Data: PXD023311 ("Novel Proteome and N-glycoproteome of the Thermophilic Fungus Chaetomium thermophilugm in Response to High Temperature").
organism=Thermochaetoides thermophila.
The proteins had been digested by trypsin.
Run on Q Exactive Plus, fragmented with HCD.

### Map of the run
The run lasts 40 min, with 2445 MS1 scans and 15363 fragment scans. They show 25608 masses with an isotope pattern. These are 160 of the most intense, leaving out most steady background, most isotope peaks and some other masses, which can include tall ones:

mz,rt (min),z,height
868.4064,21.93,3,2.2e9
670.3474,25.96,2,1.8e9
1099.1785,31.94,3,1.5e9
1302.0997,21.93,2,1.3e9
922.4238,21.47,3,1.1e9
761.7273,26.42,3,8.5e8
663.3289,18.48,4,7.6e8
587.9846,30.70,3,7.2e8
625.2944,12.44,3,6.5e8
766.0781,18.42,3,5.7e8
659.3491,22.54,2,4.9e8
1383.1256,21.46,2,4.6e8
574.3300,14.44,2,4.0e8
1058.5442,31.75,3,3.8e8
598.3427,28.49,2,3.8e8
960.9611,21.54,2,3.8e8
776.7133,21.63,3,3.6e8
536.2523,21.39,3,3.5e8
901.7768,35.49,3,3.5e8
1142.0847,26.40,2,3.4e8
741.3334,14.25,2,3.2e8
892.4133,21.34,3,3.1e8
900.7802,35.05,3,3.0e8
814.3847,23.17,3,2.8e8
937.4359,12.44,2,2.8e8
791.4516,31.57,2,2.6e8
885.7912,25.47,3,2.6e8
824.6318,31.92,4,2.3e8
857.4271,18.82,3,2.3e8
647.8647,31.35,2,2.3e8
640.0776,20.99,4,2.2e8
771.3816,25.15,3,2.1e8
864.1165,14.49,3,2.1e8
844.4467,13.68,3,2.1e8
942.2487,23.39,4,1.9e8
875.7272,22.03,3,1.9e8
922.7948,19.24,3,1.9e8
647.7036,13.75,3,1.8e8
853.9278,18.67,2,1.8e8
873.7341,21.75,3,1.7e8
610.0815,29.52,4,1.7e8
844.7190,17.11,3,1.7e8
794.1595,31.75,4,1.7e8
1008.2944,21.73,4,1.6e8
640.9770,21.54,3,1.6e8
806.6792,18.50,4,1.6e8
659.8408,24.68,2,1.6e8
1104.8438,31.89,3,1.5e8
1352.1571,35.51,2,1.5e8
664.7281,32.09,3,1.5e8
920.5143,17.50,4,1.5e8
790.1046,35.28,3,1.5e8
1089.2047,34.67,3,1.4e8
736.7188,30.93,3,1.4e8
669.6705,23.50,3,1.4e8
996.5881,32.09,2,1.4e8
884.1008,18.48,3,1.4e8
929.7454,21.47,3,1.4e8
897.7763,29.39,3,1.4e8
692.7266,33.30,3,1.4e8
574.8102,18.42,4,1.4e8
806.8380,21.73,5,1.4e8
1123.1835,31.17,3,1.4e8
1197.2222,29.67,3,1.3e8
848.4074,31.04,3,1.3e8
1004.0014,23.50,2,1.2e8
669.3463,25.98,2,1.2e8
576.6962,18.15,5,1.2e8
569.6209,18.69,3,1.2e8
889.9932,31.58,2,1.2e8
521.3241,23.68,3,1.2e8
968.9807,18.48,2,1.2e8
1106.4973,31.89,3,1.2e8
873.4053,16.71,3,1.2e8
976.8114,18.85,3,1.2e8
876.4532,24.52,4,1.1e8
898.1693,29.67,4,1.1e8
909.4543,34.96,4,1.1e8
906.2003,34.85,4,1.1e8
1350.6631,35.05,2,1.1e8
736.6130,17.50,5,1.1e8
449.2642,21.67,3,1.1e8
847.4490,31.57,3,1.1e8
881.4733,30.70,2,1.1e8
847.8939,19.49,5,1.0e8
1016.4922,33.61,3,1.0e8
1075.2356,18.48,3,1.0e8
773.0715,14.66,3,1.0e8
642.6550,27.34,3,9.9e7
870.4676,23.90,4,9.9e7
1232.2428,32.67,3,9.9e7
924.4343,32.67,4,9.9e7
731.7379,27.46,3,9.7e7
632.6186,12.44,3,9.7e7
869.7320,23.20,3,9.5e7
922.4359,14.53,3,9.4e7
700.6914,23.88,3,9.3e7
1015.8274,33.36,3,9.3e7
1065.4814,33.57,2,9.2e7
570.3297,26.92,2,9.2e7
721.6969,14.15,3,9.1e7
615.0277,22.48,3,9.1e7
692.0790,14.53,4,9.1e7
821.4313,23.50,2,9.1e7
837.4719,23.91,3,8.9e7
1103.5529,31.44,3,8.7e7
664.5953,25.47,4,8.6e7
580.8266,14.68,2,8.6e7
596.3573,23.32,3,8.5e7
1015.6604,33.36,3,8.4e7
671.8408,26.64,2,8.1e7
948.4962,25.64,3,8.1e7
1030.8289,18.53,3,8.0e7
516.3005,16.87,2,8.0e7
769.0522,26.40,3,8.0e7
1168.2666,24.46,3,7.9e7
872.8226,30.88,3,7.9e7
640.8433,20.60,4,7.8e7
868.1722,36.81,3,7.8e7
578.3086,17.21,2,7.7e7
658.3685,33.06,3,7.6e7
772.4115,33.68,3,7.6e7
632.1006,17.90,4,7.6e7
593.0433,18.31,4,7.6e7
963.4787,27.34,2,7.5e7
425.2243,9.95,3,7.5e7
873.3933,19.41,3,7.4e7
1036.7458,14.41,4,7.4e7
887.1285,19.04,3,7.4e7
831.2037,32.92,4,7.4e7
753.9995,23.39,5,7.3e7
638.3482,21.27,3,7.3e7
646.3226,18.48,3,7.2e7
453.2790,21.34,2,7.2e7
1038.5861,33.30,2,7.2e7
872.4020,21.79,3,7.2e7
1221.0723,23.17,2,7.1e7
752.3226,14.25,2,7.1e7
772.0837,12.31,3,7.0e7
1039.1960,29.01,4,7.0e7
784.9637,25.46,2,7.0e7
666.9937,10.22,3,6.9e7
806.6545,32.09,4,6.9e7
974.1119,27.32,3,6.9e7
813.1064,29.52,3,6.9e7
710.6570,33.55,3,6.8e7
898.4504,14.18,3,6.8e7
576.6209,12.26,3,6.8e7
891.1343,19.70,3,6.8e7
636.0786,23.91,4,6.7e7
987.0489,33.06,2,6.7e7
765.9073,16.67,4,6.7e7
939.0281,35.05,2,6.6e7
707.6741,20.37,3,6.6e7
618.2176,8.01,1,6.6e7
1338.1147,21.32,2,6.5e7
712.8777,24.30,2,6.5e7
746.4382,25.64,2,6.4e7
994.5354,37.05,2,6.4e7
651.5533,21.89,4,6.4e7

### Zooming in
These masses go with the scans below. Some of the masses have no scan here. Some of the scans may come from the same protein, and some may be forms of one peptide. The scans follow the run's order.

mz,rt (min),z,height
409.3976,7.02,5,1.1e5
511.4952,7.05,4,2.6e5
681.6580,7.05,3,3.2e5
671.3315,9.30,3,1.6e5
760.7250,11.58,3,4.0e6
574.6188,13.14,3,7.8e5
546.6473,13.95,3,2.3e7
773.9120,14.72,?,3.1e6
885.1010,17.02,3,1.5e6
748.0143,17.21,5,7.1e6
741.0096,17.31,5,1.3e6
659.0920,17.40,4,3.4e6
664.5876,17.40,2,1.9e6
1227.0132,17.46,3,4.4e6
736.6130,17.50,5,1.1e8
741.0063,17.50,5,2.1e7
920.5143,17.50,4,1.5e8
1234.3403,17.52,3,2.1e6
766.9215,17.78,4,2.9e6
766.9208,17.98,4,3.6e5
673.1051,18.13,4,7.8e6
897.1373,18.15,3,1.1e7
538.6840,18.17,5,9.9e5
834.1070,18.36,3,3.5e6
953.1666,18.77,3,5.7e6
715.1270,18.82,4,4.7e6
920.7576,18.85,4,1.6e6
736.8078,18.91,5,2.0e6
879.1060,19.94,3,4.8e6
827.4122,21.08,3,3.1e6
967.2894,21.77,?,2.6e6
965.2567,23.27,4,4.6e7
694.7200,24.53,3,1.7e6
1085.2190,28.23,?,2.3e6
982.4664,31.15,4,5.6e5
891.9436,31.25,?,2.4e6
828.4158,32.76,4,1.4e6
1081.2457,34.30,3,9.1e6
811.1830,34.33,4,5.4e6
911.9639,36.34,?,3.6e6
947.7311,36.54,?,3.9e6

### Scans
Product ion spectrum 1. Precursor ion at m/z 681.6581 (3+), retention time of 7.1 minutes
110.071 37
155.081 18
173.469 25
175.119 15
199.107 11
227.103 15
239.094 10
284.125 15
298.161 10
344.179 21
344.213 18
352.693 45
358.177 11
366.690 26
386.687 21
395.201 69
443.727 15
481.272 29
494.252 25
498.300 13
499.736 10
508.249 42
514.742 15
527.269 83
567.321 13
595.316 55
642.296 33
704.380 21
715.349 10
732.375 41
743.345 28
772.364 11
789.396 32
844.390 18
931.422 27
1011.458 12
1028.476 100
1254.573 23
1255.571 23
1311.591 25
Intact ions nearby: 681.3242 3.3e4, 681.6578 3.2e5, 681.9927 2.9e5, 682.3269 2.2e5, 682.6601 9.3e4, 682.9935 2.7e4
Marked peaks:
175.119,y1
527.269,y5
642.296,y6
743.345,y7
844.390,y8
931.422,y9
1028.476,y10
514.742,y10 2+
1254.573,y12
1311.591,y13
344.213,b1
481.272,b2
595.316,b3
298.161,b3 2+
732.375,b4
366.690,b4 2+
789.396,b5
395.201,b5 2+
443.727,b6 2+
508.249,b7 2+
1011.458,y10-NH3
715.349,b4-NH3
358.177,b4-NH3 2+
772.364,b5-NH3
386.687,b5-NH3 2+
499.736,b7-NH3 2+
567.321,a3
704.380,a4
155.081,int GP
199.107,int PE-CO
227.103,int PE
284.125,int GPE
110.071,immonium H
1255.571,y12 isotope
Interpretation: [TMT6plex]-NHNHGPEPSTTN[Deamidated]GSHAR, 99%

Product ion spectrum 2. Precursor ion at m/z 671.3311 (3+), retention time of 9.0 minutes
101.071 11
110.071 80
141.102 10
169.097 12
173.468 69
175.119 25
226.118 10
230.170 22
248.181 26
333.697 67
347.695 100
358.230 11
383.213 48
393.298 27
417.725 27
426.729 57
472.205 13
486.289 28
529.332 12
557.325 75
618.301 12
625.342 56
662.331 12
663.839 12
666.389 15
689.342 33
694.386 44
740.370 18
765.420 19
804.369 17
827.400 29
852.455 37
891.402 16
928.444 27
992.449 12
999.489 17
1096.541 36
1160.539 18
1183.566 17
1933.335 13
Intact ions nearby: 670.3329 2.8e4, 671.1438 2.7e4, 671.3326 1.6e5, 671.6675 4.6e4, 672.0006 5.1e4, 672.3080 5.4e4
Marked peaks:
175.119,y1
618.301,y5
689.342,y6
804.369,y7
891.402,y8
992.449,y9
1160.539,y11
358.230,b1
486.289,b2
557.325,b3
694.386,b4
347.695,b4 2+
765.420,b5
383.213,b5 2+
852.455,b6
426.729,b6 2+
662.331,b11 2+
625.342,y6-CH4SO
740.370,y7-CH4SO
827.400,y8-CH4SO
999.489,y10-CH4SO
1096.541,y11-CH4SO
1183.566,y12-CH4SO
417.725,b6-H2O 2+
529.332,a3
666.389,a4
141.102,int PA-CO
169.097,int PA
226.118,int QP
472.205,int PATSN[Deamidated]
101.071,immonium Q
110.071,immonium H
230.170,whole tag
Interpretation: [TMT6plex]-QQAHASPATSN[Deamidated]AQPM[Oxidation]AR, 99%

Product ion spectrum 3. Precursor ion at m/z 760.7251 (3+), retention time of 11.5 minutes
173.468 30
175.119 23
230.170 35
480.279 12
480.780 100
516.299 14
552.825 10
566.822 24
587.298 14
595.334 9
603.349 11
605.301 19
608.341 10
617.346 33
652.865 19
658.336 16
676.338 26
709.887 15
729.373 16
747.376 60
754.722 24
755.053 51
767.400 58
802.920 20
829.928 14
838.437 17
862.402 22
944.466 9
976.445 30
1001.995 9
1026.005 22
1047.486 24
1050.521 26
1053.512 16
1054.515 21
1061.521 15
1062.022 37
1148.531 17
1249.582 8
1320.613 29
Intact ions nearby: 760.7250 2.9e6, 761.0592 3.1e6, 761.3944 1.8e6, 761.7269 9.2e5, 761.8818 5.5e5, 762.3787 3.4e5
Marked peaks:
175.119,y1
605.301,y6
676.338,y7
747.376,y8
862.402,y9
976.445,y10
1047.486,y11
1148.531,y12
1249.582,y13
1320.613,y14
480.780,b4 2+
516.299,b5 2+
566.822,b6 2+
617.346,b7 2+
652.865,b8 2+
709.887,b9 2+
767.400,b10 2+
802.920,b11 2+
838.437,b12 2+
608.341,b7-H2O 2+
829.928,b12-NH3 2+
754.722,precursor-H2O 3+
755.053,precursor-NH3 3+
230.170,whole tag
Interpretation: [TMT6plex]-NK[TMT6plex]SD[Carbamidomethyl]ATTANDAASANASR, 70%

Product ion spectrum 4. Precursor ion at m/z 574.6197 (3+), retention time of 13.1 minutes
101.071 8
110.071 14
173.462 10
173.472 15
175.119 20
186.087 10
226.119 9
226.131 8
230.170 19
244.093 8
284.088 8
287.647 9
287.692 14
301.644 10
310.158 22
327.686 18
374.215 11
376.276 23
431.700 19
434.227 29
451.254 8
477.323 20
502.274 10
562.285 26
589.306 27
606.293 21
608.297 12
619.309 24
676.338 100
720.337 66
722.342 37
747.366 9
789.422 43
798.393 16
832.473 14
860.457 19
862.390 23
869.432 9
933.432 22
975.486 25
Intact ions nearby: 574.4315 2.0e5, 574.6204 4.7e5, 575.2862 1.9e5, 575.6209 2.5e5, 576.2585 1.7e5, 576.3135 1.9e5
Marked peaks:
175.119,y1
374.215,y3
502.274,y4
589.306,y5
676.338,y6
789.422,y7
860.457,y8
975.486,y9
434.227,b2
562.285,b3
619.309,b4
747.366,b5
862.390,b6
933.432,b7
798.393,b6-CH4SO
869.432,b7-CH4SO
186.087,int QG
244.093,int QD
101.071,immonium Q
230.170,whole tag
Interpretation: [TMT6plex]-GM[Oxidation]QGQDALSSQAQR, 99%

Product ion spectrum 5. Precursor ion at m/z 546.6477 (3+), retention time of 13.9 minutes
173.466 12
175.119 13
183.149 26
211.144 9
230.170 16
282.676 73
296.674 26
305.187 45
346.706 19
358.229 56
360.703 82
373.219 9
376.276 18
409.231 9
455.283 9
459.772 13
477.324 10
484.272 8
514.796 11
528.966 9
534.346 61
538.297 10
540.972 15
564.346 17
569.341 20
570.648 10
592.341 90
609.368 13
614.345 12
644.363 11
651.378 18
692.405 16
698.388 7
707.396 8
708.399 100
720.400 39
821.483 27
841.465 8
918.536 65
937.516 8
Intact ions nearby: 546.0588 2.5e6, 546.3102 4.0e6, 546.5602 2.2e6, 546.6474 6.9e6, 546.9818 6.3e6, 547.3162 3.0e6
Marked peaks: -
Interpretation: no peptide assigned

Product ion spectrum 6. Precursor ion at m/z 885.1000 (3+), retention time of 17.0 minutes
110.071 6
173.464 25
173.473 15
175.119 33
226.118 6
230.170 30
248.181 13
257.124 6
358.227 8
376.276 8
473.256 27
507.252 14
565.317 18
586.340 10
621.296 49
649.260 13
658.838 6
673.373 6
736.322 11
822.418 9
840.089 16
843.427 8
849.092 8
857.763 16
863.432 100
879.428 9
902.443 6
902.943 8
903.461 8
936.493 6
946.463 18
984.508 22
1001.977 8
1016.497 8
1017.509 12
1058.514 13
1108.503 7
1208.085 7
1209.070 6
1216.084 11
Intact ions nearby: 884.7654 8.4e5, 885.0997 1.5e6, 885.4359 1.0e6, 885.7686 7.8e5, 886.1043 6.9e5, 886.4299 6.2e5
Marked peaks:
175.119,y1
507.252,y5
736.322,y7
946.463,y9
358.227,b1
473.256,b2
586.340,b3
673.373,b4
902.443,b14 2+
863.432,precursor-CH4SO 3+
230.170,whole tag
902.943,b14 2+ isotope
Interpretation: [TMT6plex]-QDLSSM[Oxidation]NSINSQRPLNN[Deamidated]SGTSR as its M+1 isotope, 45% / [TMT6plex]-QDLSSM[Oxidation]NSIN[Deamidated]SQRPLN[Deamidated]NSGTSR, 20% / [TMT6plex]-QDLSSM[Oxidation]NSINSQ[Deamidated]RPLN[Deamidated]NSGTSR, 10%

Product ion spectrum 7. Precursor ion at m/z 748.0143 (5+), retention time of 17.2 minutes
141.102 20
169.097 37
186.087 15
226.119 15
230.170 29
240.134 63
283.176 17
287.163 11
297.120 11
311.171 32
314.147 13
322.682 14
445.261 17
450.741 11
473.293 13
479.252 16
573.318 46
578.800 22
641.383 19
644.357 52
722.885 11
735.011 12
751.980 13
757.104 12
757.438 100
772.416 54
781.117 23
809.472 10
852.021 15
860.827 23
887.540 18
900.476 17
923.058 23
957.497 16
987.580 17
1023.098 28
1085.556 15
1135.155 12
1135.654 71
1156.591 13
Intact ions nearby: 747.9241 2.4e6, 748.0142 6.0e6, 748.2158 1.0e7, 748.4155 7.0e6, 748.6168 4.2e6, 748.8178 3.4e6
Marked peaks:
751.980,y6 2+
852.021,y8 2+
887.540,y9 2+
923.058,y10 2+
987.580,y11 2+
1023.098,y12 2+
1135.654,y14 2+
757.438,y14 3+
781.117,y15 3+
860.827,y18 3+
445.261,b2
573.318,b3
644.357,b4
772.416,b5
900.476,b6
957.497,b7
1085.556,b8
1156.591,b9
141.102,int AP-CO
169.097,int AP
186.087,int QG
226.119,int PQ
240.134,int APA
311.171,int APAA
314.147,int QQG
641.383,int PK[TMT6plex]E[Carbamidomethyl]
230.170,whole tag
Interpretation: [TMT6plex]-SQQAQQGQAPAAAPQAEAAAEK[TMT6plex]PK[TMT6plex]E[Carbamidomethyl]EK[TMT6plex], 35% / [TMT6plex]-SQQAQQGQAPAAAPQAEAAAEK[TMT6plex]PK[TMT6plex]EE[Carbamidomethyl]K[TMT6plex], 35%
Same sequence; the site is what is uncertain.

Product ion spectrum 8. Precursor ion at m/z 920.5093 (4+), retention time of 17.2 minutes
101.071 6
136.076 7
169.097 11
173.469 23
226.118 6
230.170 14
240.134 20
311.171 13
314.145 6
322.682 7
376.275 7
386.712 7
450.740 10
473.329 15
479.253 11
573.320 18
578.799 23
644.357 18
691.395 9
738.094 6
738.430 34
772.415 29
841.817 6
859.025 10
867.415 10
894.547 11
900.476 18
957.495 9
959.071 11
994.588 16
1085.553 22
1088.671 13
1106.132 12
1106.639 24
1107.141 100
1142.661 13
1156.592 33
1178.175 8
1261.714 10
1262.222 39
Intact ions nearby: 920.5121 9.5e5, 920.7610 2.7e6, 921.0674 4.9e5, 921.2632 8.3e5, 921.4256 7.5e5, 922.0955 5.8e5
Marked peaks:
376.275,y1
1088.671,y5
859.025,y9 2+
894.547,y10 2+
959.071,y11 2+
994.588,y12 2+
1107.141,y14 2+
738.430,y14 3+
1142.661,y15 2+
1178.175,y16 2+
1262.222,y18 2+
841.817,y18 3+
573.320,b3
644.357,b4
772.415,b5
900.476,b6
957.495,b7
1085.553,b8
1156.592,b9
169.097,int AP
226.118,int PQ
240.134,int APA
311.171,int APAA
314.145,int QQG
101.071,immonium Q
230.170,whole tag
Interpretation: [TMT6plex]-SQQAQQGQAPAAAPQAEAAAEK[TMT6plex]PK[TMT6plex]EEK[TMT6plex], 99%

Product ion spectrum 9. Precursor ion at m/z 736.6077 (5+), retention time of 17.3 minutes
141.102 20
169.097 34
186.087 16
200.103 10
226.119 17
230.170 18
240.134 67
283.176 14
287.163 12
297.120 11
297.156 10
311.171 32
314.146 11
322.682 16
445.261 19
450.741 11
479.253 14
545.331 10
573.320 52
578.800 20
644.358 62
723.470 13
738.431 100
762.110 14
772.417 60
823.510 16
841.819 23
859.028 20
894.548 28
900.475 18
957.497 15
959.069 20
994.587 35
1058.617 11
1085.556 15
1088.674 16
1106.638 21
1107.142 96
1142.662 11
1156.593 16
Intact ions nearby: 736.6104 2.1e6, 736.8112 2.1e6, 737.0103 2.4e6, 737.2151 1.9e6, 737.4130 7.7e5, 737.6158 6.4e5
Same neutral mass as scan 8, at another charge and at about the same time. Recurring here: scan 8's y9 2+, y10 2+, y11 2+, y12 2+, y14 2+, y14 3+, y15 2+ and y18 3+.
Marked peaks:
1088.674,y5
723.470,y6 2+
823.510,y8 2+
859.028,y9 2+
894.548,y10 2+
959.069,y11 2+
994.587,y12 2+
1058.617,y13 2+
1107.142,y14 2+
738.431,y14 3+
1142.662,y15 2+
762.110,y15 3+
841.819,y18 3+
445.261,b2
573.320,b3
644.358,b4
772.417,b5
900.475,b6
957.497,b7
1085.556,b8
1156.593,b9
545.331,a3
141.102,int AP-CO
169.097,int AP
186.087,int QG
200.103,int QA
226.119,int PQ
240.134,int APA
297.156,int QAP
311.171,int APAA
314.146,int QQG
230.170,whole tag
Interpretation: [TMT6plex]-SQQAQQGQAPAAAPQAEAAAEK[TMT6plex]PK[TMT6plex]EEK[TMT6plex], 99%

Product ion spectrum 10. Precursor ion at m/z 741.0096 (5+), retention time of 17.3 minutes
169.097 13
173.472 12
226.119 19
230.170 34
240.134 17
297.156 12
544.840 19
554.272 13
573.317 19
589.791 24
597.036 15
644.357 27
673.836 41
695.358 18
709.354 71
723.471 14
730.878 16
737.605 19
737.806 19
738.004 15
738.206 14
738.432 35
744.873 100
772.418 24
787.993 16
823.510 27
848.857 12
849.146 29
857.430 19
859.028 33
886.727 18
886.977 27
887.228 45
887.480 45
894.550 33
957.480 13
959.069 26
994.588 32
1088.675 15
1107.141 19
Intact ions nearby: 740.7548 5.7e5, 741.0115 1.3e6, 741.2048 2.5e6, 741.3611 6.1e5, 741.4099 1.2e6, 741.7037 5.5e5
Marked peaks: -
Interpretation: none found

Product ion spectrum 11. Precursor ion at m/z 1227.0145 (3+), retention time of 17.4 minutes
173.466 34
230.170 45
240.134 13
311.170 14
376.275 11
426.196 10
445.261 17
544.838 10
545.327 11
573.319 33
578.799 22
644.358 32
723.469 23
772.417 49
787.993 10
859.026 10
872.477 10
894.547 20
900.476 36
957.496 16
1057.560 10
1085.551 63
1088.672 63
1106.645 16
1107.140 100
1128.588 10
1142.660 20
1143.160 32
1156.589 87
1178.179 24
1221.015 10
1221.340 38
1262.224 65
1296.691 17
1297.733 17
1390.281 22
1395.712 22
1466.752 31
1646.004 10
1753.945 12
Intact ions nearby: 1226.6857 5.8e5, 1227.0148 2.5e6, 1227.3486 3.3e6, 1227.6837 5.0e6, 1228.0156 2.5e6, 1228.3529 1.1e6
The same neutral mass as scan 8, at another charge and at about the same time. The peaks in common include scan 8's y1, y5, y9 2+, y10 2+, y14 2+, y15 2+, y16 2+ and y18 2+.
Marked peaks:
376.275,y1
1088.672,y5
544.838,y5 2+
723.469,y6 2+
787.993,y7 2+
1646.004,y8
859.026,y9 2+
894.547,y10 2+
1107.140,y14 2+
1142.660,y15 2+
1178.179,y16 2+
1262.224,y18 2+
1297.733,y19 2+
1390.281,y21 2+
445.261,b2
573.319,b3
644.358,b4
772.417,b5
900.476,b6
957.496,b7
1085.551,b8
1156.589,b9
1395.712,b12
1466.752,b13
545.327,a3
872.477,a6
1057.560,a8
1221.015,precursor-H2O 3+
1221.340,precursor-NH3 3+
240.134,int APA
311.170,int APAA
426.196,int PQAE
230.170,whole tag
1143.160,y15 2+ isotope
Interpretation: [TMT6plex]-SQQAQQGQAPAAAPQAEAAAEK[TMT6plex]PK[TMT6plex]EEK[TMT6plex], 99%

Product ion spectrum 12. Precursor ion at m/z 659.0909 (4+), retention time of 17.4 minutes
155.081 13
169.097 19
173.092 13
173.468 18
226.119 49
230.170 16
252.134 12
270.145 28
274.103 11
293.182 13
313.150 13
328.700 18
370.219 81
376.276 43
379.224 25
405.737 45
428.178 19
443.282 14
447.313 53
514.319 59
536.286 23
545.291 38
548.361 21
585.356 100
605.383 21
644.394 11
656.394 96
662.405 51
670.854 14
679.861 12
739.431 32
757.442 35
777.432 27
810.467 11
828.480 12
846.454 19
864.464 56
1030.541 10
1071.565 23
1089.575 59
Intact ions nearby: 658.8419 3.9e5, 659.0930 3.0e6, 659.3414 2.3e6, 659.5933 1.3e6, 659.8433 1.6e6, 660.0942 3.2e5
Marked peaks:
376.276,y1
447.313,y2
548.361,y3
605.383,y4
662.405,y5
777.432,y6
864.464,y7
1089.575,y9
545.291,y9 2+
679.861,y12 2+
443.282,b3
514.319,b4
585.356,b5
656.394,b6
757.442,b7
828.480,b8
1030.541,b10
644.394,y5-H2O
846.454,y7-H2O
1071.565,y9-H2O
536.286,y9-H2O 2+
670.854,y12-H2O 2+
739.431,b7-H2O
810.467,b8-H2O
155.081,int AT-H2O
169.097,int PA
173.092,int AT
226.119,int PQ
252.134,int PAT-H2O
270.145,int PAT
274.103,int ASD
313.150,int PQS
428.178,int PQSD
230.170,whole tag
Interpretation: [TMT6plex]-AAAAAATASDASSPATPQSDGGTAK[TMT6plex], 99%

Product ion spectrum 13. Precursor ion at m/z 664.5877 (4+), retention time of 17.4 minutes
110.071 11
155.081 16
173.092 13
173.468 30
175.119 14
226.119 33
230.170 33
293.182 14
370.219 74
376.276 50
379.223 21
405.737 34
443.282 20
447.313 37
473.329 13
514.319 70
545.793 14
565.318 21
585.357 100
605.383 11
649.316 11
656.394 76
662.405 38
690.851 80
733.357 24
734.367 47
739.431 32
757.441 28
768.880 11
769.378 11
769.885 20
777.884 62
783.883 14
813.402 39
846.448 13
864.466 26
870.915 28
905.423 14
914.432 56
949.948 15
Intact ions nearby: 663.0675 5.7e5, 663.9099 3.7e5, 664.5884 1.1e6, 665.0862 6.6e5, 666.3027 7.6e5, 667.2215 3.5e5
Relative to scan 12, the neutral mass is about 21.99 Da heavier. The peaks in common include scan 12's b4, b5, b6, b7, y1, y2, y4 and y5. Moved by the same mass, divided by the ion's charge: scan 12's y12 2+ to 690.851.
Marked peaks:
376.276,y1
447.313,y2
605.383,y4
662.405,y5
690.851,y12 2+
734.367,y13 2+
777.884,y14 2+
813.402,y15 2+
870.915,y16 2+
914.432,y17 2+
949.948,y18 2+
443.282,b3
514.319,b4
585.357,b5
656.394,b6
757.441,b7
768.880,y14-H2O 2+
905.423,y17-H2O 2+
739.431,b7-H2O
155.081,int AT-H2O
173.092,int AT
226.119,int PQ
230.170,whole tag
769.378,y14-H2O 2+ isotope
769.885,y14-H2O 2+ 2nd isotope
Interpretation: [TMT6plex]-AAAAAATASDASSPATPQSDGGTAK[TMT6plex] + a sodium ion in place of a proton (+21.982 Da) (site open), 90%

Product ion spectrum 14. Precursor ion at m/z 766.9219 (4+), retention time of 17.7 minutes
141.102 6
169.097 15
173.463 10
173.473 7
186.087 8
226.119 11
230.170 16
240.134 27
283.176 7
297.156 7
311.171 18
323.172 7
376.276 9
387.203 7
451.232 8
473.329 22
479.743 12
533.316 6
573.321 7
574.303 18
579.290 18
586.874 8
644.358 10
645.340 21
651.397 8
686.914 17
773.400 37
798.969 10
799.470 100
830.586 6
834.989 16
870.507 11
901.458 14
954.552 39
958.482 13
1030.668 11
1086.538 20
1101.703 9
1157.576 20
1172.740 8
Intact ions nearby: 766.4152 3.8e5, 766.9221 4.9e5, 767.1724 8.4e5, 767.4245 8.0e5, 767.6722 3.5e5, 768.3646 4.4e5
Marked peaks:
376.276,y1
473.329,y2
830.586,y3
1030.668,y5
1101.703,y6
1172.740,y7
586.874,y7 2+
651.397,y8 2+
686.914,y9 2+
799.470,y11 2+
533.316,y11 3+
834.989,y12 2+
870.507,y13 2+
954.552,y15 2+
574.303,b3
645.340,b4
773.400,b5
901.458,b6
958.482,b7
1086.538,b8
1157.576,b9
141.102,int AP-CO
169.097,int AP
186.087,int QG
226.119,int PQ
240.134,int APA
297.156,int QAP
311.171,int APAA
230.170,whole tag
Interpretation: [TMT6plex]-SQ[Deamidated]QAQQGQAPAAAPQAEAAAEK[TMT6plex]PK[TMT6plex], 50% / [TMT6plex]-SQQ[Deamidated]AQQGQAPAAAPQAEAAAEK[TMT6plex]PK[TMT6plex], 45%
Same sequence; the site is what is uncertain.

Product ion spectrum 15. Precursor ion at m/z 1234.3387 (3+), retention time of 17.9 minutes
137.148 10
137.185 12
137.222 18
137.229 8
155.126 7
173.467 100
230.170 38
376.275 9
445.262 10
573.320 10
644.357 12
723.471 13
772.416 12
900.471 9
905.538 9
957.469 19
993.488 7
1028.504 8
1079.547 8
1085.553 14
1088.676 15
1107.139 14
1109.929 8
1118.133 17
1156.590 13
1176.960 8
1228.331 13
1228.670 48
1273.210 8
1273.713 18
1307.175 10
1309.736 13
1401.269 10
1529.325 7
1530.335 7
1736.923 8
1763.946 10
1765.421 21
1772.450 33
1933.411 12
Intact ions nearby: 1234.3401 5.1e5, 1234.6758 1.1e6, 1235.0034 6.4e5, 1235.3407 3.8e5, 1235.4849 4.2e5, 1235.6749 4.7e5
Marked peaks:
376.275,y1
1088.676,y5
723.471,y6 2+
1118.133,y14 2+
1273.210,y18 2+
1401.269,y21 2+
1529.325,y23 2+
445.262,b2
573.320,b3
644.357,b4
772.416,b5
900.471,b6
1085.553,b8
1156.590,b9
1307.175,b22 2+
1228.331,precursor-H2O 3+
1228.670,precursor-NH3 3+
230.170,whole tag
1273.713,y18 2+ isotope
Interpretation: [TMT6plex]-SQQAQQGQAPAAAPQAEAAAEK[TMT6plex]PK[TMT6plex]EEK[TMT6plex] with a sodium ion in place of a proton (+21.982 Da); the site is not settled, 40%

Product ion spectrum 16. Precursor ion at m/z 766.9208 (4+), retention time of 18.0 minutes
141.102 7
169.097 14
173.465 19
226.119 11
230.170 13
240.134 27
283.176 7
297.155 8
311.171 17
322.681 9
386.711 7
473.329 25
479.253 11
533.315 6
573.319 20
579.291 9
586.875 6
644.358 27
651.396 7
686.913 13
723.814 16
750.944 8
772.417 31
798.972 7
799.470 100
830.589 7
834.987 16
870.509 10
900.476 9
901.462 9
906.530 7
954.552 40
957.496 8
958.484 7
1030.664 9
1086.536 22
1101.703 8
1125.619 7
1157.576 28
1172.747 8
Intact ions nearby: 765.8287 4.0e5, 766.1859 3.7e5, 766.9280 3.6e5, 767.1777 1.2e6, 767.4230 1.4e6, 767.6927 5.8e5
Relative to scan 9, this peptide measures about 614.35 Da lighter. Shared peaks include that scan's b3, b4, b5, b6 and b7.
Marked peaks:
473.329,y2
830.589,y3
1030.664,y5
1101.703,y6
1172.747,y7
586.875,y7 2+
651.396,y8 2+
686.913,y9 2+
750.944,y10 2+
799.470,y11 2+
533.315,y11 3+
834.987,y12 2+
870.509,y13 2+
954.552,y15 2+
573.319,b3
644.358,b4
772.417,b5
900.476,b6
957.496,b7
1086.536,b8
1157.576,b9
141.102,int AP-CO
169.097,int AP
226.119,int PQ
240.134,int APA
297.155,int APQ
311.171,int APAA
230.170,whole tag
Interpretation: [TMT6plex]-SQQAQQGQ[Deamidated]APAAAPQAEAAAEK[TMT6plex]PK[TMT6plex], 85% / [TMT6plex]-SQQAQQ[Deamidated]GQAPAAAPQAEAAAEK[TMT6plex]PK[TMT6plex], 5%

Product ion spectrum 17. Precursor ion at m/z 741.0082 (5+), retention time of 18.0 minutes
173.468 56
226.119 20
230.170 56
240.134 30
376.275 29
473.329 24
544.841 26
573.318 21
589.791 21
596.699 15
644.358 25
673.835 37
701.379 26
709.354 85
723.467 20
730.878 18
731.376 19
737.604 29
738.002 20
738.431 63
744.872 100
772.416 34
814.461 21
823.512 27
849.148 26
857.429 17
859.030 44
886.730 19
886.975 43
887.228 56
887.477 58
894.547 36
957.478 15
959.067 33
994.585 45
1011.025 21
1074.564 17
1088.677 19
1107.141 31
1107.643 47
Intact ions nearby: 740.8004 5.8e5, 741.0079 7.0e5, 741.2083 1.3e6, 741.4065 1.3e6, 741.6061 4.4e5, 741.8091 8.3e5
Marked peaks: -
Interpretation: unassigned

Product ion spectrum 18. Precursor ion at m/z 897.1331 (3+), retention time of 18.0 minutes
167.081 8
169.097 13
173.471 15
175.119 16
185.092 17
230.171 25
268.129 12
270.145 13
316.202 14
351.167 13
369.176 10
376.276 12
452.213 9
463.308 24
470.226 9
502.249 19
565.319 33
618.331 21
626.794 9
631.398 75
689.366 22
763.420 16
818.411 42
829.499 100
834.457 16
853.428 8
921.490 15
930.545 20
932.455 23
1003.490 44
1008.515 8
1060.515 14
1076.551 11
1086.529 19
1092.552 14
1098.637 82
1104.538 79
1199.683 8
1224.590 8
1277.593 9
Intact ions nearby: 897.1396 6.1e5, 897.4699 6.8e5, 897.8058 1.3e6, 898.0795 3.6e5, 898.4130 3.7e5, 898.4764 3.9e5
Marked peaks:
376.276,y1
463.308,y2
631.398,y4
316.202,y4 2+
829.499,y6
930.545,y7
1098.637,y9
1199.683,y10
618.331,b4
689.366,b5
818.411,b6
932.455,b7
1003.490,b8
1104.538,b9
1086.529,b9-H2O
167.081,int PS-H2O
169.097,int PA
185.092,int PS
270.145,int ATP
230.171,whole tag
Interpretation: [TMT6plex]-ESTAAENATPSTTTPATPTPASK[TMT6plex], 99%

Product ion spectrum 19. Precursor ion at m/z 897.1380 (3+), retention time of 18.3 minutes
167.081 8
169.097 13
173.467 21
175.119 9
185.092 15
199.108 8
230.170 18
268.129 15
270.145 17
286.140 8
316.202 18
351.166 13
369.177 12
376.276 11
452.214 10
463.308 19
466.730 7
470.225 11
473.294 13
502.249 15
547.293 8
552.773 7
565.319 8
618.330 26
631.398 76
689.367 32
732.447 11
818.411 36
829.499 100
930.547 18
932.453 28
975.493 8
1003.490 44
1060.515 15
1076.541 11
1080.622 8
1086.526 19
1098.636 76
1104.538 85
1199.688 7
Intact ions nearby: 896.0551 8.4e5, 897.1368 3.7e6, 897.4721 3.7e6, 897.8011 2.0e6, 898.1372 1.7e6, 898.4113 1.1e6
The same precursor as scan 18 and at about the same time. Recurring here: that scan's y1, y2, y4, y4 2+, y6, y7, y9 and y10.
Marked peaks:
376.276,y1
463.308,y2
631.398,y4
316.202,y4 2+
732.447,y5
829.499,y6
930.547,y7
1098.636,y9
1199.688,y10
547.293,b3
618.330,b4
689.367,b5
818.411,b6
932.453,b7
1003.490,b8
1104.538,b9
1080.622,y9-H2O
1086.526,b9-H2O
975.493,a8
1076.541,a9
167.081,int PS-H2O
169.097,int PA
185.092,int PS
199.108,int TP
268.129,int TPS-H2O
270.145,int ATP
286.140,int TPS
230.170,whole tag
Interpretation: [TMT6plex]-ESTAAENATPSTTTPATPTPASK[TMT6plex], 99%

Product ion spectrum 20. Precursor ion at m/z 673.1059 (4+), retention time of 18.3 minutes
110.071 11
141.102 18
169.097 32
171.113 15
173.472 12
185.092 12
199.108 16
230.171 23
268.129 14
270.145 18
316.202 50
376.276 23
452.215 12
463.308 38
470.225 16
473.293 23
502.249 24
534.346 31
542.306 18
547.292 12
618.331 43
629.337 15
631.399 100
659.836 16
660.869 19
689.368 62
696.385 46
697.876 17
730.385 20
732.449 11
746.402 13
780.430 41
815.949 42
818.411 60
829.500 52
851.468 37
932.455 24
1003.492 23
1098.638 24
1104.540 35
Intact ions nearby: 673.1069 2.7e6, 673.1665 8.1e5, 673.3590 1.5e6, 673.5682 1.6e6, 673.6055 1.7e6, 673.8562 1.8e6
The same neutral mass as scan 19, in a different charge state and at about the same time. The peaks in common include that scan's b9, y1, y2, y4, y4 2+, y5, y6 and y9.
Marked peaks:
376.276,y1
463.308,y2
534.346,y3
631.399,y4
316.202,y4 2+
732.449,y5
829.500,y6
1098.638,y9
547.292,b3
618.331,b4
689.368,b5
818.411,b6
932.455,b7
1003.492,b8
1104.540,b9
141.102,int PA-CO
169.097,int PA
171.113,int TP-CO
185.092,int PS
199.108,int TP
270.145,int ATP
230.171,whole tag
Interpretation: [TMT6plex]-ESTAAENATPSTTTPATPTPASK[TMT6plex], 99%

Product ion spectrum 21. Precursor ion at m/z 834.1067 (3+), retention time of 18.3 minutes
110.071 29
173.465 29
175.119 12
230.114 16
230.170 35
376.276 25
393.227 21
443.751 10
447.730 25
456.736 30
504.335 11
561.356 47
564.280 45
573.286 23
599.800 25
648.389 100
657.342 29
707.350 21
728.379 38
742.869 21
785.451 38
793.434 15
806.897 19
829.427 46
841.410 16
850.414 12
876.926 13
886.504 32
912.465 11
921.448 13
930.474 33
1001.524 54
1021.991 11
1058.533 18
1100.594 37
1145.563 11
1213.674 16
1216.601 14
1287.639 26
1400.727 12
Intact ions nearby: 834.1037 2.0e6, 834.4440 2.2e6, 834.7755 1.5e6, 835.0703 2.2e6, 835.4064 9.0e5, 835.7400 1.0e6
Marked peaks:
376.276,y1
504.335,y2
561.356,y3
648.389,y4
785.451,y5
393.227,y5 2+
886.504,y6
443.751,y6 2+
1001.524,y7
1100.594,y8
1213.674,y9
657.342,b5
728.379,b6
829.427,b7
930.474,b8
1058.533,b9
1145.563,b10
1216.601,b11
1287.639,b12
1400.727,b13
912.465,b8-H2O
230.114,int TQ
110.071,immonium H
230.170,whole tag
Interpretation: [TMT6plex]-GPSGEATTQSAALVDTHSGQK[TMT6plex], 99%

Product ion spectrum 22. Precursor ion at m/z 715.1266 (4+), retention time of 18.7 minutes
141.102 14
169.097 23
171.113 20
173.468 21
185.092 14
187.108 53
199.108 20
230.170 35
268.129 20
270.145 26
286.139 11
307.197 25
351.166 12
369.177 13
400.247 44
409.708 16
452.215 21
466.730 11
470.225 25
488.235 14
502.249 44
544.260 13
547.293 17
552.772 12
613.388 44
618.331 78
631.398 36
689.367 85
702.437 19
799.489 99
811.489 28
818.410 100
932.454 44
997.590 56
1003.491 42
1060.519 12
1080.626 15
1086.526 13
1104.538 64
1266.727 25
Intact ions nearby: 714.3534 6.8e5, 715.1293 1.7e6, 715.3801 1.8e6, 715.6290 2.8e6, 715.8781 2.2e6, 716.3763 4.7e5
Against scan 20, the neutral mass is about 168.08 Da heavier. The peaks in common include scan 20's b3, b4, b5, b6, b7, b8 and b9. Shifted by that mass, divided by the ion's charge: scan 20's y2 to 631.398 (y4 here), y3 to 702.437 (y5 here), y4 to 799.489 (y6 here), y4 2+ to 400.247 (y6 2+ here), y6 to 997.590 (y8 here).
Marked peaks:
187.108,y2
631.398,y4
702.437,y5
799.489,y6
400.247,y6 2+
997.590,y8
1266.727,y11
547.293,b3
618.331,b4
689.367,b5
818.410,b6
932.454,b7
1003.491,b8
1104.538,b9
169.097,y2-H2O
613.388,y4-H2O
307.197,y4-H2O 2+
1080.626,y9-H2O
1086.526,b9-H2O
171.113,int TP-CO
185.092,int PS
199.108,int TP
268.129,int TPS-H2O
270.145,int ATP
286.139,int TPS
488.235,int PSTTT
811.489,int PTPASK[TMT6plex]
230.170,whole tag
Interpretation: [TMT6plex]-ESTAAENATPSTTTPATPTPASK[TMT6plex]PA, 98%

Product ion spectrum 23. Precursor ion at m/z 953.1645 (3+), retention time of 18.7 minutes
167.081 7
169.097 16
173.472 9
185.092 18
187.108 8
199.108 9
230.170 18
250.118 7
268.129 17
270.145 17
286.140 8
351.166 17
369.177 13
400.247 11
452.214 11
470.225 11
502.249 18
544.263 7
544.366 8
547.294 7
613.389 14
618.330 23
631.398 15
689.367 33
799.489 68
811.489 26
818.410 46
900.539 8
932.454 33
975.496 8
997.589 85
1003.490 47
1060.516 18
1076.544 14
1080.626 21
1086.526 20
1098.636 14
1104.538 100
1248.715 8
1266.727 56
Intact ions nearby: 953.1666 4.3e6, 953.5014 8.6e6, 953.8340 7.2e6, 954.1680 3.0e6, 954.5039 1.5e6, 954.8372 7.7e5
The same neutral mass as scan 22, in a different charge state and at about the same time. The peaks in common include scan 22's b8, b9, y2, y4, y6, y6 2+, y8 and y11.
Marked peaks:
187.108,y2
544.366,y3
631.398,y4
799.489,y6
400.247,y6 2+
900.539,y7
997.589,y8
1098.636,y9
1266.727,y11
547.294,b3
618.330,b4
689.367,b5
818.410,b6
932.454,b7
1003.490,b8
1104.538,b9
169.097,y2-H2O
613.389,y4-H2O
1080.626,y9-H2O
1248.715,y11-H2O
1076.544,y20-NH3 2+
1086.526,b9-H2O
975.496,a8
167.081,int PS-H2O
185.092,int PS
199.108,int TP
268.129,int TPS-H2O
270.145,int ATP
286.140,int TPS
811.489,int PTPASK[TMT6plex]
230.170,whole tag
Interpretation: [TMT6plex]-ESTAAENATPSTTTPATPTPASK[TMT6plex]PA, 99%

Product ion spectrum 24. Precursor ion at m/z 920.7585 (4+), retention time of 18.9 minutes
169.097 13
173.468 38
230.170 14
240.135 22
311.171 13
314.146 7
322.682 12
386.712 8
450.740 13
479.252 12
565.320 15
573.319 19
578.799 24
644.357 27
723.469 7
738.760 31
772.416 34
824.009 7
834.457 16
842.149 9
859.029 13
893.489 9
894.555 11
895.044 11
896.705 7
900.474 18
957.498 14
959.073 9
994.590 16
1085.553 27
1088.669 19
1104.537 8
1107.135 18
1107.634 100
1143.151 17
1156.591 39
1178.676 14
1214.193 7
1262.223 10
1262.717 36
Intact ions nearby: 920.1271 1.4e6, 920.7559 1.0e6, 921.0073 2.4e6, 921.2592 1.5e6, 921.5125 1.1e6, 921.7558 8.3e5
Against scan 11, the neutral mass is about 0.98 Da heavier. The peaks in common include that scan's b6, b7, b8, b9, y5, y6 2+, y9 2+ and y10 2+. Moved by the same mass, divided by the ion's charge: scan 11's y14 2+ to 1107.634, y15 2+ to 1143.151, y16 2+ to 1178.676, y18 2+ to 1262.717.
Marked peaks:
1088.669,y5
723.469,y6 2+
859.029,y9 2+
894.555,y10 2+
959.073,y11 2+
994.590,y12 2+
1107.634,y14 2+
738.760,y14 3+
1143.151,y15 2+
1178.676,y16 2+
1214.193,y17 2+
1262.717,y18 2+
842.149,y18 3+
573.319,b3
644.357,b4
772.416,b5
900.474,b6
957.498,b7
1085.553,b8
1156.591,b9
169.097,int AP
240.135,int APA
311.171,int APAA
314.146,int QQG
230.170,whole tag
Interpretation: [TMT6plex]-SQQAQQGQAPAAAPQ[Deamidated]AEAAAEK[TMT6plex]PK[TMT6plex]EEK[TMT6plex], 95%

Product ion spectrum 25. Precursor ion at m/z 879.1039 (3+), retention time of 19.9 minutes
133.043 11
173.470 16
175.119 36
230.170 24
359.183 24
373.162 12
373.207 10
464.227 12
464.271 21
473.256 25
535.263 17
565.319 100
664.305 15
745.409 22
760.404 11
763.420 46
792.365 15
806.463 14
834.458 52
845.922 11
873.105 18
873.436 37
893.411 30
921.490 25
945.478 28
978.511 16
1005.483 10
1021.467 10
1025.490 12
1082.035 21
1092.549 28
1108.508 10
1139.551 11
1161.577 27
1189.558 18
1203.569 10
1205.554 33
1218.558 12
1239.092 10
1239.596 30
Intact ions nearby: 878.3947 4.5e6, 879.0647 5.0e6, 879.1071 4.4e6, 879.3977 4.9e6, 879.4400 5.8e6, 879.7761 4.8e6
Marked peaks:
175.119,y1
945.478,y9
1025.490,y19 2+
1082.035,y20 2+
1139.551,y21 2+
473.256,b2
760.404,b5
1005.483,b7
845.922,b13 2+
873.105,precursor-H2O 3+
873.436,precursor-NH3 3+
230.170,whole tag
Interpretation: [TMT6plex]-QDLSSMNSINSQRPLNNSGTSR, 90%

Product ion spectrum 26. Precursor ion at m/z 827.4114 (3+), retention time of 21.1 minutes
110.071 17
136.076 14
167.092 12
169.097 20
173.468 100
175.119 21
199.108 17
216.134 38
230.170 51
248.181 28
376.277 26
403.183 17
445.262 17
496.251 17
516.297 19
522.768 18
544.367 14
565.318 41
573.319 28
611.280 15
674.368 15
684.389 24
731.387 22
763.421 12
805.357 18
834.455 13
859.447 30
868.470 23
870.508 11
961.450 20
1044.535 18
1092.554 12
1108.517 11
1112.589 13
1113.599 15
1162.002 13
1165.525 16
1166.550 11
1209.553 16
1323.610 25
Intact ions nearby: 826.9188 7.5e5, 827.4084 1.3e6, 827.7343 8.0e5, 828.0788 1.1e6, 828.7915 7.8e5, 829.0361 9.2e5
Marked peaks:
175.119,y1
496.251,y4
611.280,y5
805.357,y6
403.183,y6 2+
961.450,y8
1108.517,y9
1323.610,y12
445.262,b3
573.319,b4
674.368,b5
731.387,b6
859.447,b7
1044.535,b9
110.071,immonium H
136.076,immonium Y
230.170,whole tag
Interpretation: [TMT6plex]-AGSQTGQQGLGTGFGVH[Carbamidomethyl]DTYGR, 90%

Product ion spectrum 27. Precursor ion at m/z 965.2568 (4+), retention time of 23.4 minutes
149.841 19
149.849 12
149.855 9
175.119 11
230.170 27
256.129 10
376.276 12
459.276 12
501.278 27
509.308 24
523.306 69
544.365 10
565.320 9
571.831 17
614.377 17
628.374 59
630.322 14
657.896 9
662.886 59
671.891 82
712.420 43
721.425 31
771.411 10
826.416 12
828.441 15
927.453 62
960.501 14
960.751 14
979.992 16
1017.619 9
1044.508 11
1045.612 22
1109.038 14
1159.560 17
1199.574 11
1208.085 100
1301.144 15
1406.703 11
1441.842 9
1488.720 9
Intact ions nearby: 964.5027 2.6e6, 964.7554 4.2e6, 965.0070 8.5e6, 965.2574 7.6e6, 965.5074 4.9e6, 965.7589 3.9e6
Marked peaks:
175.119,y1
501.278,y5
630.322,y6
927.453,y9
828.441,y13 2+
979.992,y16 2+
1044.508,y17 2+
1109.038,y18 2+
1159.560,y19 2+
1208.085,y20 2+
1301.144,y22 2+
459.276,b4 2+
1045.612,b5
523.306,b5 2+
571.831,b6 2+
628.374,b7 2+
671.891,b8 2+
1441.842,b9
721.425,b9 2+
1199.574,y20-NH3 2+
662.886,b8-H2O 2+
712.420,b9-H2O 2+
960.501,precursor-NH3 4+
230.170,whole tag
960.751,precursor-NH3 4+ isotope
Interpretation: [TMT6plex]-NK[TMT6plex]ESQPLSVPTEESSEWNAK[TMT6plex]PAEEPAASR as its M+2 isotope, 99%

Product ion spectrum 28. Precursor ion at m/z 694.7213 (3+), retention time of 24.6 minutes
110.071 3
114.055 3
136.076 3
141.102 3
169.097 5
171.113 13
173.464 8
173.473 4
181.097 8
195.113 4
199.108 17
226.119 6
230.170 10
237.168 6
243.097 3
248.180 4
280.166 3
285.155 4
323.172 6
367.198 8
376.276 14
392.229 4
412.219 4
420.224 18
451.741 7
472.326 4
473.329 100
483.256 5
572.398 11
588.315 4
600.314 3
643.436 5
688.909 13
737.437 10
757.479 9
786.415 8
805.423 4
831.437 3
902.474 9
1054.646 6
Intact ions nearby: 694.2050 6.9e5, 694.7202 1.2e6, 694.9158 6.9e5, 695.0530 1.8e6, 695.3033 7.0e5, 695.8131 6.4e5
Marked peaks:
376.276,y1
473.329,y2
237.168,y2 2+
572.398,y3
643.436,y4
757.479,y5
1054.646,y8
688.909,y11 2+
737.437,y12 2+
114.055,b1
243.097,b2
141.102,int PA-CO
169.097,int PA
171.113,int AV
181.097,int PT-H2O
195.113,int PP
199.108,int PT
226.119,int PQ
285.155,int VNA
323.172,int PPQ
367.198,int PTPA
412.219,int PTVN
420.224,int PPPQ
483.256,int PTVNA
588.315,int PAPPPQ
230.170,whole tag
Interpretation: [Acetyl]-AEPTPAPPPQPTVNAVPK[TMT6plex], 99%

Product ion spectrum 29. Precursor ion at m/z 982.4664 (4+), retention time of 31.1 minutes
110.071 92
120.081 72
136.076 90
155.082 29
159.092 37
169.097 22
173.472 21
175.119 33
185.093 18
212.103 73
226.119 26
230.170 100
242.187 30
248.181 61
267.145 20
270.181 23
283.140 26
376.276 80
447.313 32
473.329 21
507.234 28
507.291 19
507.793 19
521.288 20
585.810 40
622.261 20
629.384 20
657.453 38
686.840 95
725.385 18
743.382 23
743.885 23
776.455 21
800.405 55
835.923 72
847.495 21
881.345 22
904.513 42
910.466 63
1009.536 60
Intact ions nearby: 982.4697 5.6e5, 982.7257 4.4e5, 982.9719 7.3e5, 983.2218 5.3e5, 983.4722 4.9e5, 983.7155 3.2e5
Marked peaks:
175.119,y1
507.234,y4
622.261,y5
881.345,y8
629.384,b4
776.455,b5
847.495,b6
904.513,b7
521.288,b8 2+
585.810,b9 2+
686.840,b11 2+
743.382,b12 2+
800.405,b13 2+
835.923,b14 2+
110.071,immonium H
120.081,immonium F
230.170,whole tag
743.885,b12 2+ isotope
Interpretation: [TMT6plex]-AVQTFAGHESDINAIQFFPDGHSFVTGSDDATC[Carbamidomethyl]R, 90%

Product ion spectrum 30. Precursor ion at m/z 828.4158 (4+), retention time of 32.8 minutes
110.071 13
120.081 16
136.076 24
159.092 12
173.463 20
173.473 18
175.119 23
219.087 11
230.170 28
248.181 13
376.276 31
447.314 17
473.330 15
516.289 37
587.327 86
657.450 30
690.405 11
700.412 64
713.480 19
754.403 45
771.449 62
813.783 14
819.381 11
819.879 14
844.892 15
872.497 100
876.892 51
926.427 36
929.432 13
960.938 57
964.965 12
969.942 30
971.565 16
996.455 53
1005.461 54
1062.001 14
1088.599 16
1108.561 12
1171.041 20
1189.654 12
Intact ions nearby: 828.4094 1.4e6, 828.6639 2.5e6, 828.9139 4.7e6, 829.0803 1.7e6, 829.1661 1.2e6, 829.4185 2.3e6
Marked peaks:
175.119,y1
516.289,y4
587.327,y5
700.412,y6
771.449,y7
872.497,y8
971.565,y9
754.403,b4
1108.561,b7
819.381,b12 2+
876.892,b13 2+
926.427,b14 2+
969.942,b15 2+
1005.461,b16 2+
1062.001,b17 2+
690.405,b4-CH4SO
960.938,b15-H2O 2+
996.455,b16-H2O 2+
110.071,immonium H
136.076,immonium Y
230.170,whole tag
819.879,b12 2+ isotope
Interpretation: [TMT6plex]-YM[Oxidation]LTPQEN[Deamidated]GHGYDVSAITNVTALAQNVR as its M+2 isotope, 90%

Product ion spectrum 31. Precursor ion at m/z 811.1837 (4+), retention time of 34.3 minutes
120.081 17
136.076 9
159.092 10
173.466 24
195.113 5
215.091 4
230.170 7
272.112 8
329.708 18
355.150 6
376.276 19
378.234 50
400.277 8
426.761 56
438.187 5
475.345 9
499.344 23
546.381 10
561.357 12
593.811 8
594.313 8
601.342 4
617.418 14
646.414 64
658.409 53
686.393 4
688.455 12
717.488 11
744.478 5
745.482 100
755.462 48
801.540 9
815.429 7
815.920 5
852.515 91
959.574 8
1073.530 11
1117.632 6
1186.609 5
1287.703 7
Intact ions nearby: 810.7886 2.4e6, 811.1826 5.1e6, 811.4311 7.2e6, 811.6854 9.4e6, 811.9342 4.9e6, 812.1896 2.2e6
Marked peaks:
376.276,y1
561.357,y3
658.409,y4
329.708,y4 2+
755.462,y5
378.234,y5 2+
852.515,y6
426.761,y6 2+
400.277,b2
499.344,b3
646.414,b4
745.482,b5
717.488,a5
195.113,int PP
120.081,immonium F
136.076,immonium Y
159.092,immonium W
230.170,whole tag
Interpretation: [TMT6plex]-GIVFVPN[Deamidated]GTTSYEATSWTFVPPPGQK[TMT6plex] as its M+2 isotope, 80% / [TMT6plex]-GIVFVPNGTTSYEATSWTFVPPPGQK[TMT6plex] as its M+3 isotope, 10%
A deamidated peptide is hard to tell from a heavier isotope of the unmodified one.

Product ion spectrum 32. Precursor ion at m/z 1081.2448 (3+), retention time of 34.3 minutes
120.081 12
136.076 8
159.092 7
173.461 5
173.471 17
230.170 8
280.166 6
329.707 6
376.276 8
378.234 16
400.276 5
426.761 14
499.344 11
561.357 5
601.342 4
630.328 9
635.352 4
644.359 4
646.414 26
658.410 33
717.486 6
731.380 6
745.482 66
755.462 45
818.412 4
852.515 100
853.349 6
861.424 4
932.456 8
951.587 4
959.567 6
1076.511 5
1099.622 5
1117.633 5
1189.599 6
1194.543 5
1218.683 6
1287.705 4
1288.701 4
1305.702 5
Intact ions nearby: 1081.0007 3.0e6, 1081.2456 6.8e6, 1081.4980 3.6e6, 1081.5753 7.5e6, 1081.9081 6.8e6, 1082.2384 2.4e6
Marked peaks:
376.276,y1
561.357,y3
658.410,y4
329.707,y4 2+
755.462,y5
378.234,y5 2+
852.515,y6
426.761,y6 2+
951.587,y7
400.276,b2
499.344,b3
646.414,b4
745.482,b5
717.486,a5
120.081,immonium F
136.076,immonium Y
159.092,immonium W
230.170,whole tag
Interpretation: [TMT6plex]-GIVFVPN[Deamidated]GTTSYEATSWTFVPPPGQK[TMT6plex] as its M+2 isotope, 60% / [TMT6plex]-GIVFVPNGTTSYEATSWTFVPPPGQK[TMT6plex] as its M+3 isotope, 25%
A deamidated peptide is hard to tell from a heavier isotope of the unmodified one.

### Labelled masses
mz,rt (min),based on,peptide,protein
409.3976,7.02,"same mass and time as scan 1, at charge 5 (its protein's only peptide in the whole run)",[TMT6plex]-NHNHGPEPSTTN[Deamidated]GSHAR,Sorting nexin MVP1 (G0SFU7) (rests on one peptide)
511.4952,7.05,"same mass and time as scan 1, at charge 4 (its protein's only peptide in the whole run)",[TMT6plex]-NHNHGPEPSTTN[Deamidated]GSHAR,Sorting nexin MVP1 (G0SFU7) (rests on one peptide)
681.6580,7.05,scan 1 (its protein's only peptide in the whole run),[TMT6plex]-NHNHGPEPSTTN[Deamidated]GSHAR,Sorting nexin MVP1 (G0SFU7) (rests on one peptide)
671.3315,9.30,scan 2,[TMT6plex]-QQAHASPATSN[Deamidated]AQPM[Oxidation]AR,General negative regulator of transcription subunit 4 (G0S8U0)
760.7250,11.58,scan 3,[TMT6plex]-NK[TMT6plex]SD[Carbamidomethyl]ATTANDAASANASR (uncertain),"RNA polymerase II degradation factor 1 (G0S6P4), if the peptide is right"
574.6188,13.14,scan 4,[TMT6plex]-GM[Oxidation]QGQDALSSQAQR,RNA polymerase II degradation factor 1 (G0S6P4)
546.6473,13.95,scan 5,unknown,-
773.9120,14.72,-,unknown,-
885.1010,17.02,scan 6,[TMT6plex]-QDLSSM[Oxidation]NSINSQRPLNN[Deamidated]SGTSR as its M+1 isotope (only a guess),"General negative regulator of transcription subunit 4 (G0S8U0), if the peptide is right"
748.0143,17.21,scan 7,[TMT6plex]-SQQAQQGQAPAAAPQAEAAAEK[TMT6plex]PK[TMT6plex]E[Carbamidomethyl]EK[TMT6plex] (only a guess),"Polyadenylate-binding protein (G0SAP2), if the peptide is right"
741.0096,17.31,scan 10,unknown,-
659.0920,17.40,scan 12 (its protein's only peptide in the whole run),[TMT6plex]-AAAAAATASDASSPATPQSDGGTAK[TMT6plex],CCHC-type domain-containing protein (G0S6J2) (rests on one peptide)
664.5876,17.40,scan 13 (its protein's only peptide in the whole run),"[TMT6plex]-AAAAAATASDASSPATPQSDGGTAK[TMT6plex] plus a sodium ion in place of a proton (+21.982 Da), site not determined",CCHC-type domain-containing protein (G0S6J2) (rests on one peptide)
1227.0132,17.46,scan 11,[TMT6plex]-SQQAQQGQAPAAAPQAEAAAEK[TMT6plex]PK[TMT6plex]EEK[TMT6plex],Polyadenylate-binding protein (G0SAP2)
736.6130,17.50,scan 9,[TMT6plex]-SQQAQQGQAPAAAPQAEAAAEK[TMT6plex]PK[TMT6plex]EEK[TMT6plex],Polyadenylate-binding protein (G0SAP2)
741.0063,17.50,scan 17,unknown,-
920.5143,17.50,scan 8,[TMT6plex]-SQQAQQGQAPAAAPQAEAAAEK[TMT6plex]PK[TMT6plex]EEK[TMT6plex],Polyadenylate-binding protein (G0SAP2)
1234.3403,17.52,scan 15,[TMT6plex]-SQQAQQGQAPAAAPQAEAAAEK[TMT6plex]PK[TMT6plex]EEK[TMT6plex] + a sodium ion in place of a proton (+21.982 Da) (site open) (only a guess),"Polyadenylate-binding protein (G0SAP2), if the peptide is right"
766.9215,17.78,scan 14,[TMT6plex]-SQ[Deamidated]QAQQGQAPAAAPQAEAAAEK[TMT6plex]PK[TMT6plex] (site uncertain),Polyadenylate-binding protein (G0SAP2)
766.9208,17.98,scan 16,[TMT6plex]-SQQAQQGQ[Deamidated]APAAAPQAEAAAEK[TMT6plex]PK[TMT6plex],Polyadenylate-binding protein (G0SAP2)
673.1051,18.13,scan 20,[TMT6plex]-ESTAAENATPSTTTPATPTPASK[TMT6plex],RNA polymerase II degradation factor 1 (G0S6P4)
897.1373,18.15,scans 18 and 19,[TMT6plex]-ESTAAENATPSTTTPATPTPASK[TMT6plex],RNA polymerase II degradation factor 1 (G0S6P4)
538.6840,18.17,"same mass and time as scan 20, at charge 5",[TMT6plex]-ESTAAENATPSTTTPATPTPASK[TMT6plex],RNA polymerase II degradation factor 1 (G0S6P4)
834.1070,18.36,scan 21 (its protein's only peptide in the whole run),[TMT6plex]-GPSGEATTQSAALVDTHSGQK[TMT6plex],ER membrane protein complex subunit 1 (G0S1S9) (rests on one peptide)
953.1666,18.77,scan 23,[TMT6plex]-ESTAAENATPSTTTPATPTPASK[TMT6plex]PA,RNA polymerase II degradation factor 1 (G0S6P4)
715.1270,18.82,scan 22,[TMT6plex]-ESTAAENATPSTTTPATPTPASK[TMT6plex]PA,RNA polymerase II degradation factor 1 (G0S6P4)
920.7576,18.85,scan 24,[TMT6plex]-SQQAQQGQAPAAAPQ[Deamidated]AEAAAEK[TMT6plex]PK[TMT6plex]EEK[TMT6plex],Polyadenylate-binding protein (G0SAP2)
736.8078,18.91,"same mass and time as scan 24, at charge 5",[TMT6plex]-SQQAQQGQAPAAAPQ[Deamidated]AEAAAEK[TMT6plex]PK[TMT6plex]EEK[TMT6plex],Polyadenylate-binding protein (G0SAP2)
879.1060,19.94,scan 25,[TMT6plex]-QDLSSMNSINSQRPLNNSGTSR,General negative regulator of transcription subunit 4 (G0S8U0)
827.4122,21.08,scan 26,[TMT6plex]-AGSQTGQQGLGTGFGVH[Carbamidomethyl]DTYGR,RNA polymerase II degradation factor 1 (G0S6P4)
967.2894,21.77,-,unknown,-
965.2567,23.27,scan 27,[TMT6plex]-NK[TMT6plex]ESQPLSVPTEESSEWNAK[TMT6plex]PAEEPAASR as its M+2 isotope,RNA polymerase II degradation factor 1 (G0S6P4)
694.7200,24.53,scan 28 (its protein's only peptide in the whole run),[Acetyl]-AEPTPAPPPQPTVNAVPK[TMT6plex],Mitochondrial import inner membrane translocase subunit TIM54 (G0S6N2) (rests on one peptide)
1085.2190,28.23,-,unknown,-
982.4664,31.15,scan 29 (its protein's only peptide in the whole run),[TMT6plex]-AVQTFAGHESDINAIQFFPDGHSFVTGSDDATC[Carbamidomethyl]R,G protein beta subunit-like protein (G0S6L1) (rests on one peptide)
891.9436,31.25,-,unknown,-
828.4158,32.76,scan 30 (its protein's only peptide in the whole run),[TMT6plex]-YM[Oxidation]LTPQEN[Deamidated]GHGYDVSAITNVTALAQNVR as its M+2 isotope,Probable dipeptidyl-aminopeptidase B (G0SHR4) (rests on one peptide)
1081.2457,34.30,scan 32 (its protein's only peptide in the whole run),[TMT6plex]-GIVFVPN[Deamidated]GTTSYEATSWTFVPPPGQK[TMT6plex] as its M+2 isotope (uncertain),ER membrane protein complex subunit 1 (G0S1S9) (rests on one peptide)
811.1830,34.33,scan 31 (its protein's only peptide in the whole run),[TMT6plex]-GIVFVPN[Deamidated]GTTSYEATSWTFVPPPGQK[TMT6plex] as its M+2 isotope (uncertain),ER membrane protein complex subunit 1 (G0S1S9) (rests on one peptide)
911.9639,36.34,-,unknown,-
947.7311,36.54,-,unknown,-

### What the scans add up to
- Scans 2 and 25: 2 peptides of General negative regulator of transcription subunit 4 (CTHT_0043390, G0S8U0, Chaetomium thermophilum). These scans cover residues 241-262 and 267-283 of its 1709 residues. Scan 6 may belong here too.
- Scans 4, 18, 19, 20, 22, 23, 26 and 27: 5 peptides of RNA polymerase II degradation factor 1 (CTHT_0035110, G0S6P4, Chaetomium thermophilum). These scans cover residues 177-230, 634-647 and 790-811 of its 955 residues. Scan 3 may belong here too.
- Scans 8, 9, 11, 14, 16 and 24: 2 peptides of Polyadenylate-binding protein (CTHT_0042990, G0SAP2, Chaetomium thermophilum). These scans cover residues 745-771 of its 777 residues. Scans 7 and 15 may belong here too.
- Scans 21, 31 and 32: 2 peptides of ER membrane protein complex subunit 1 (CTHT_0014680, G0S1S9, Chaetomium thermophilum). These scans cover residues 1153-1173 and 1207-1232 of its 1567 residues.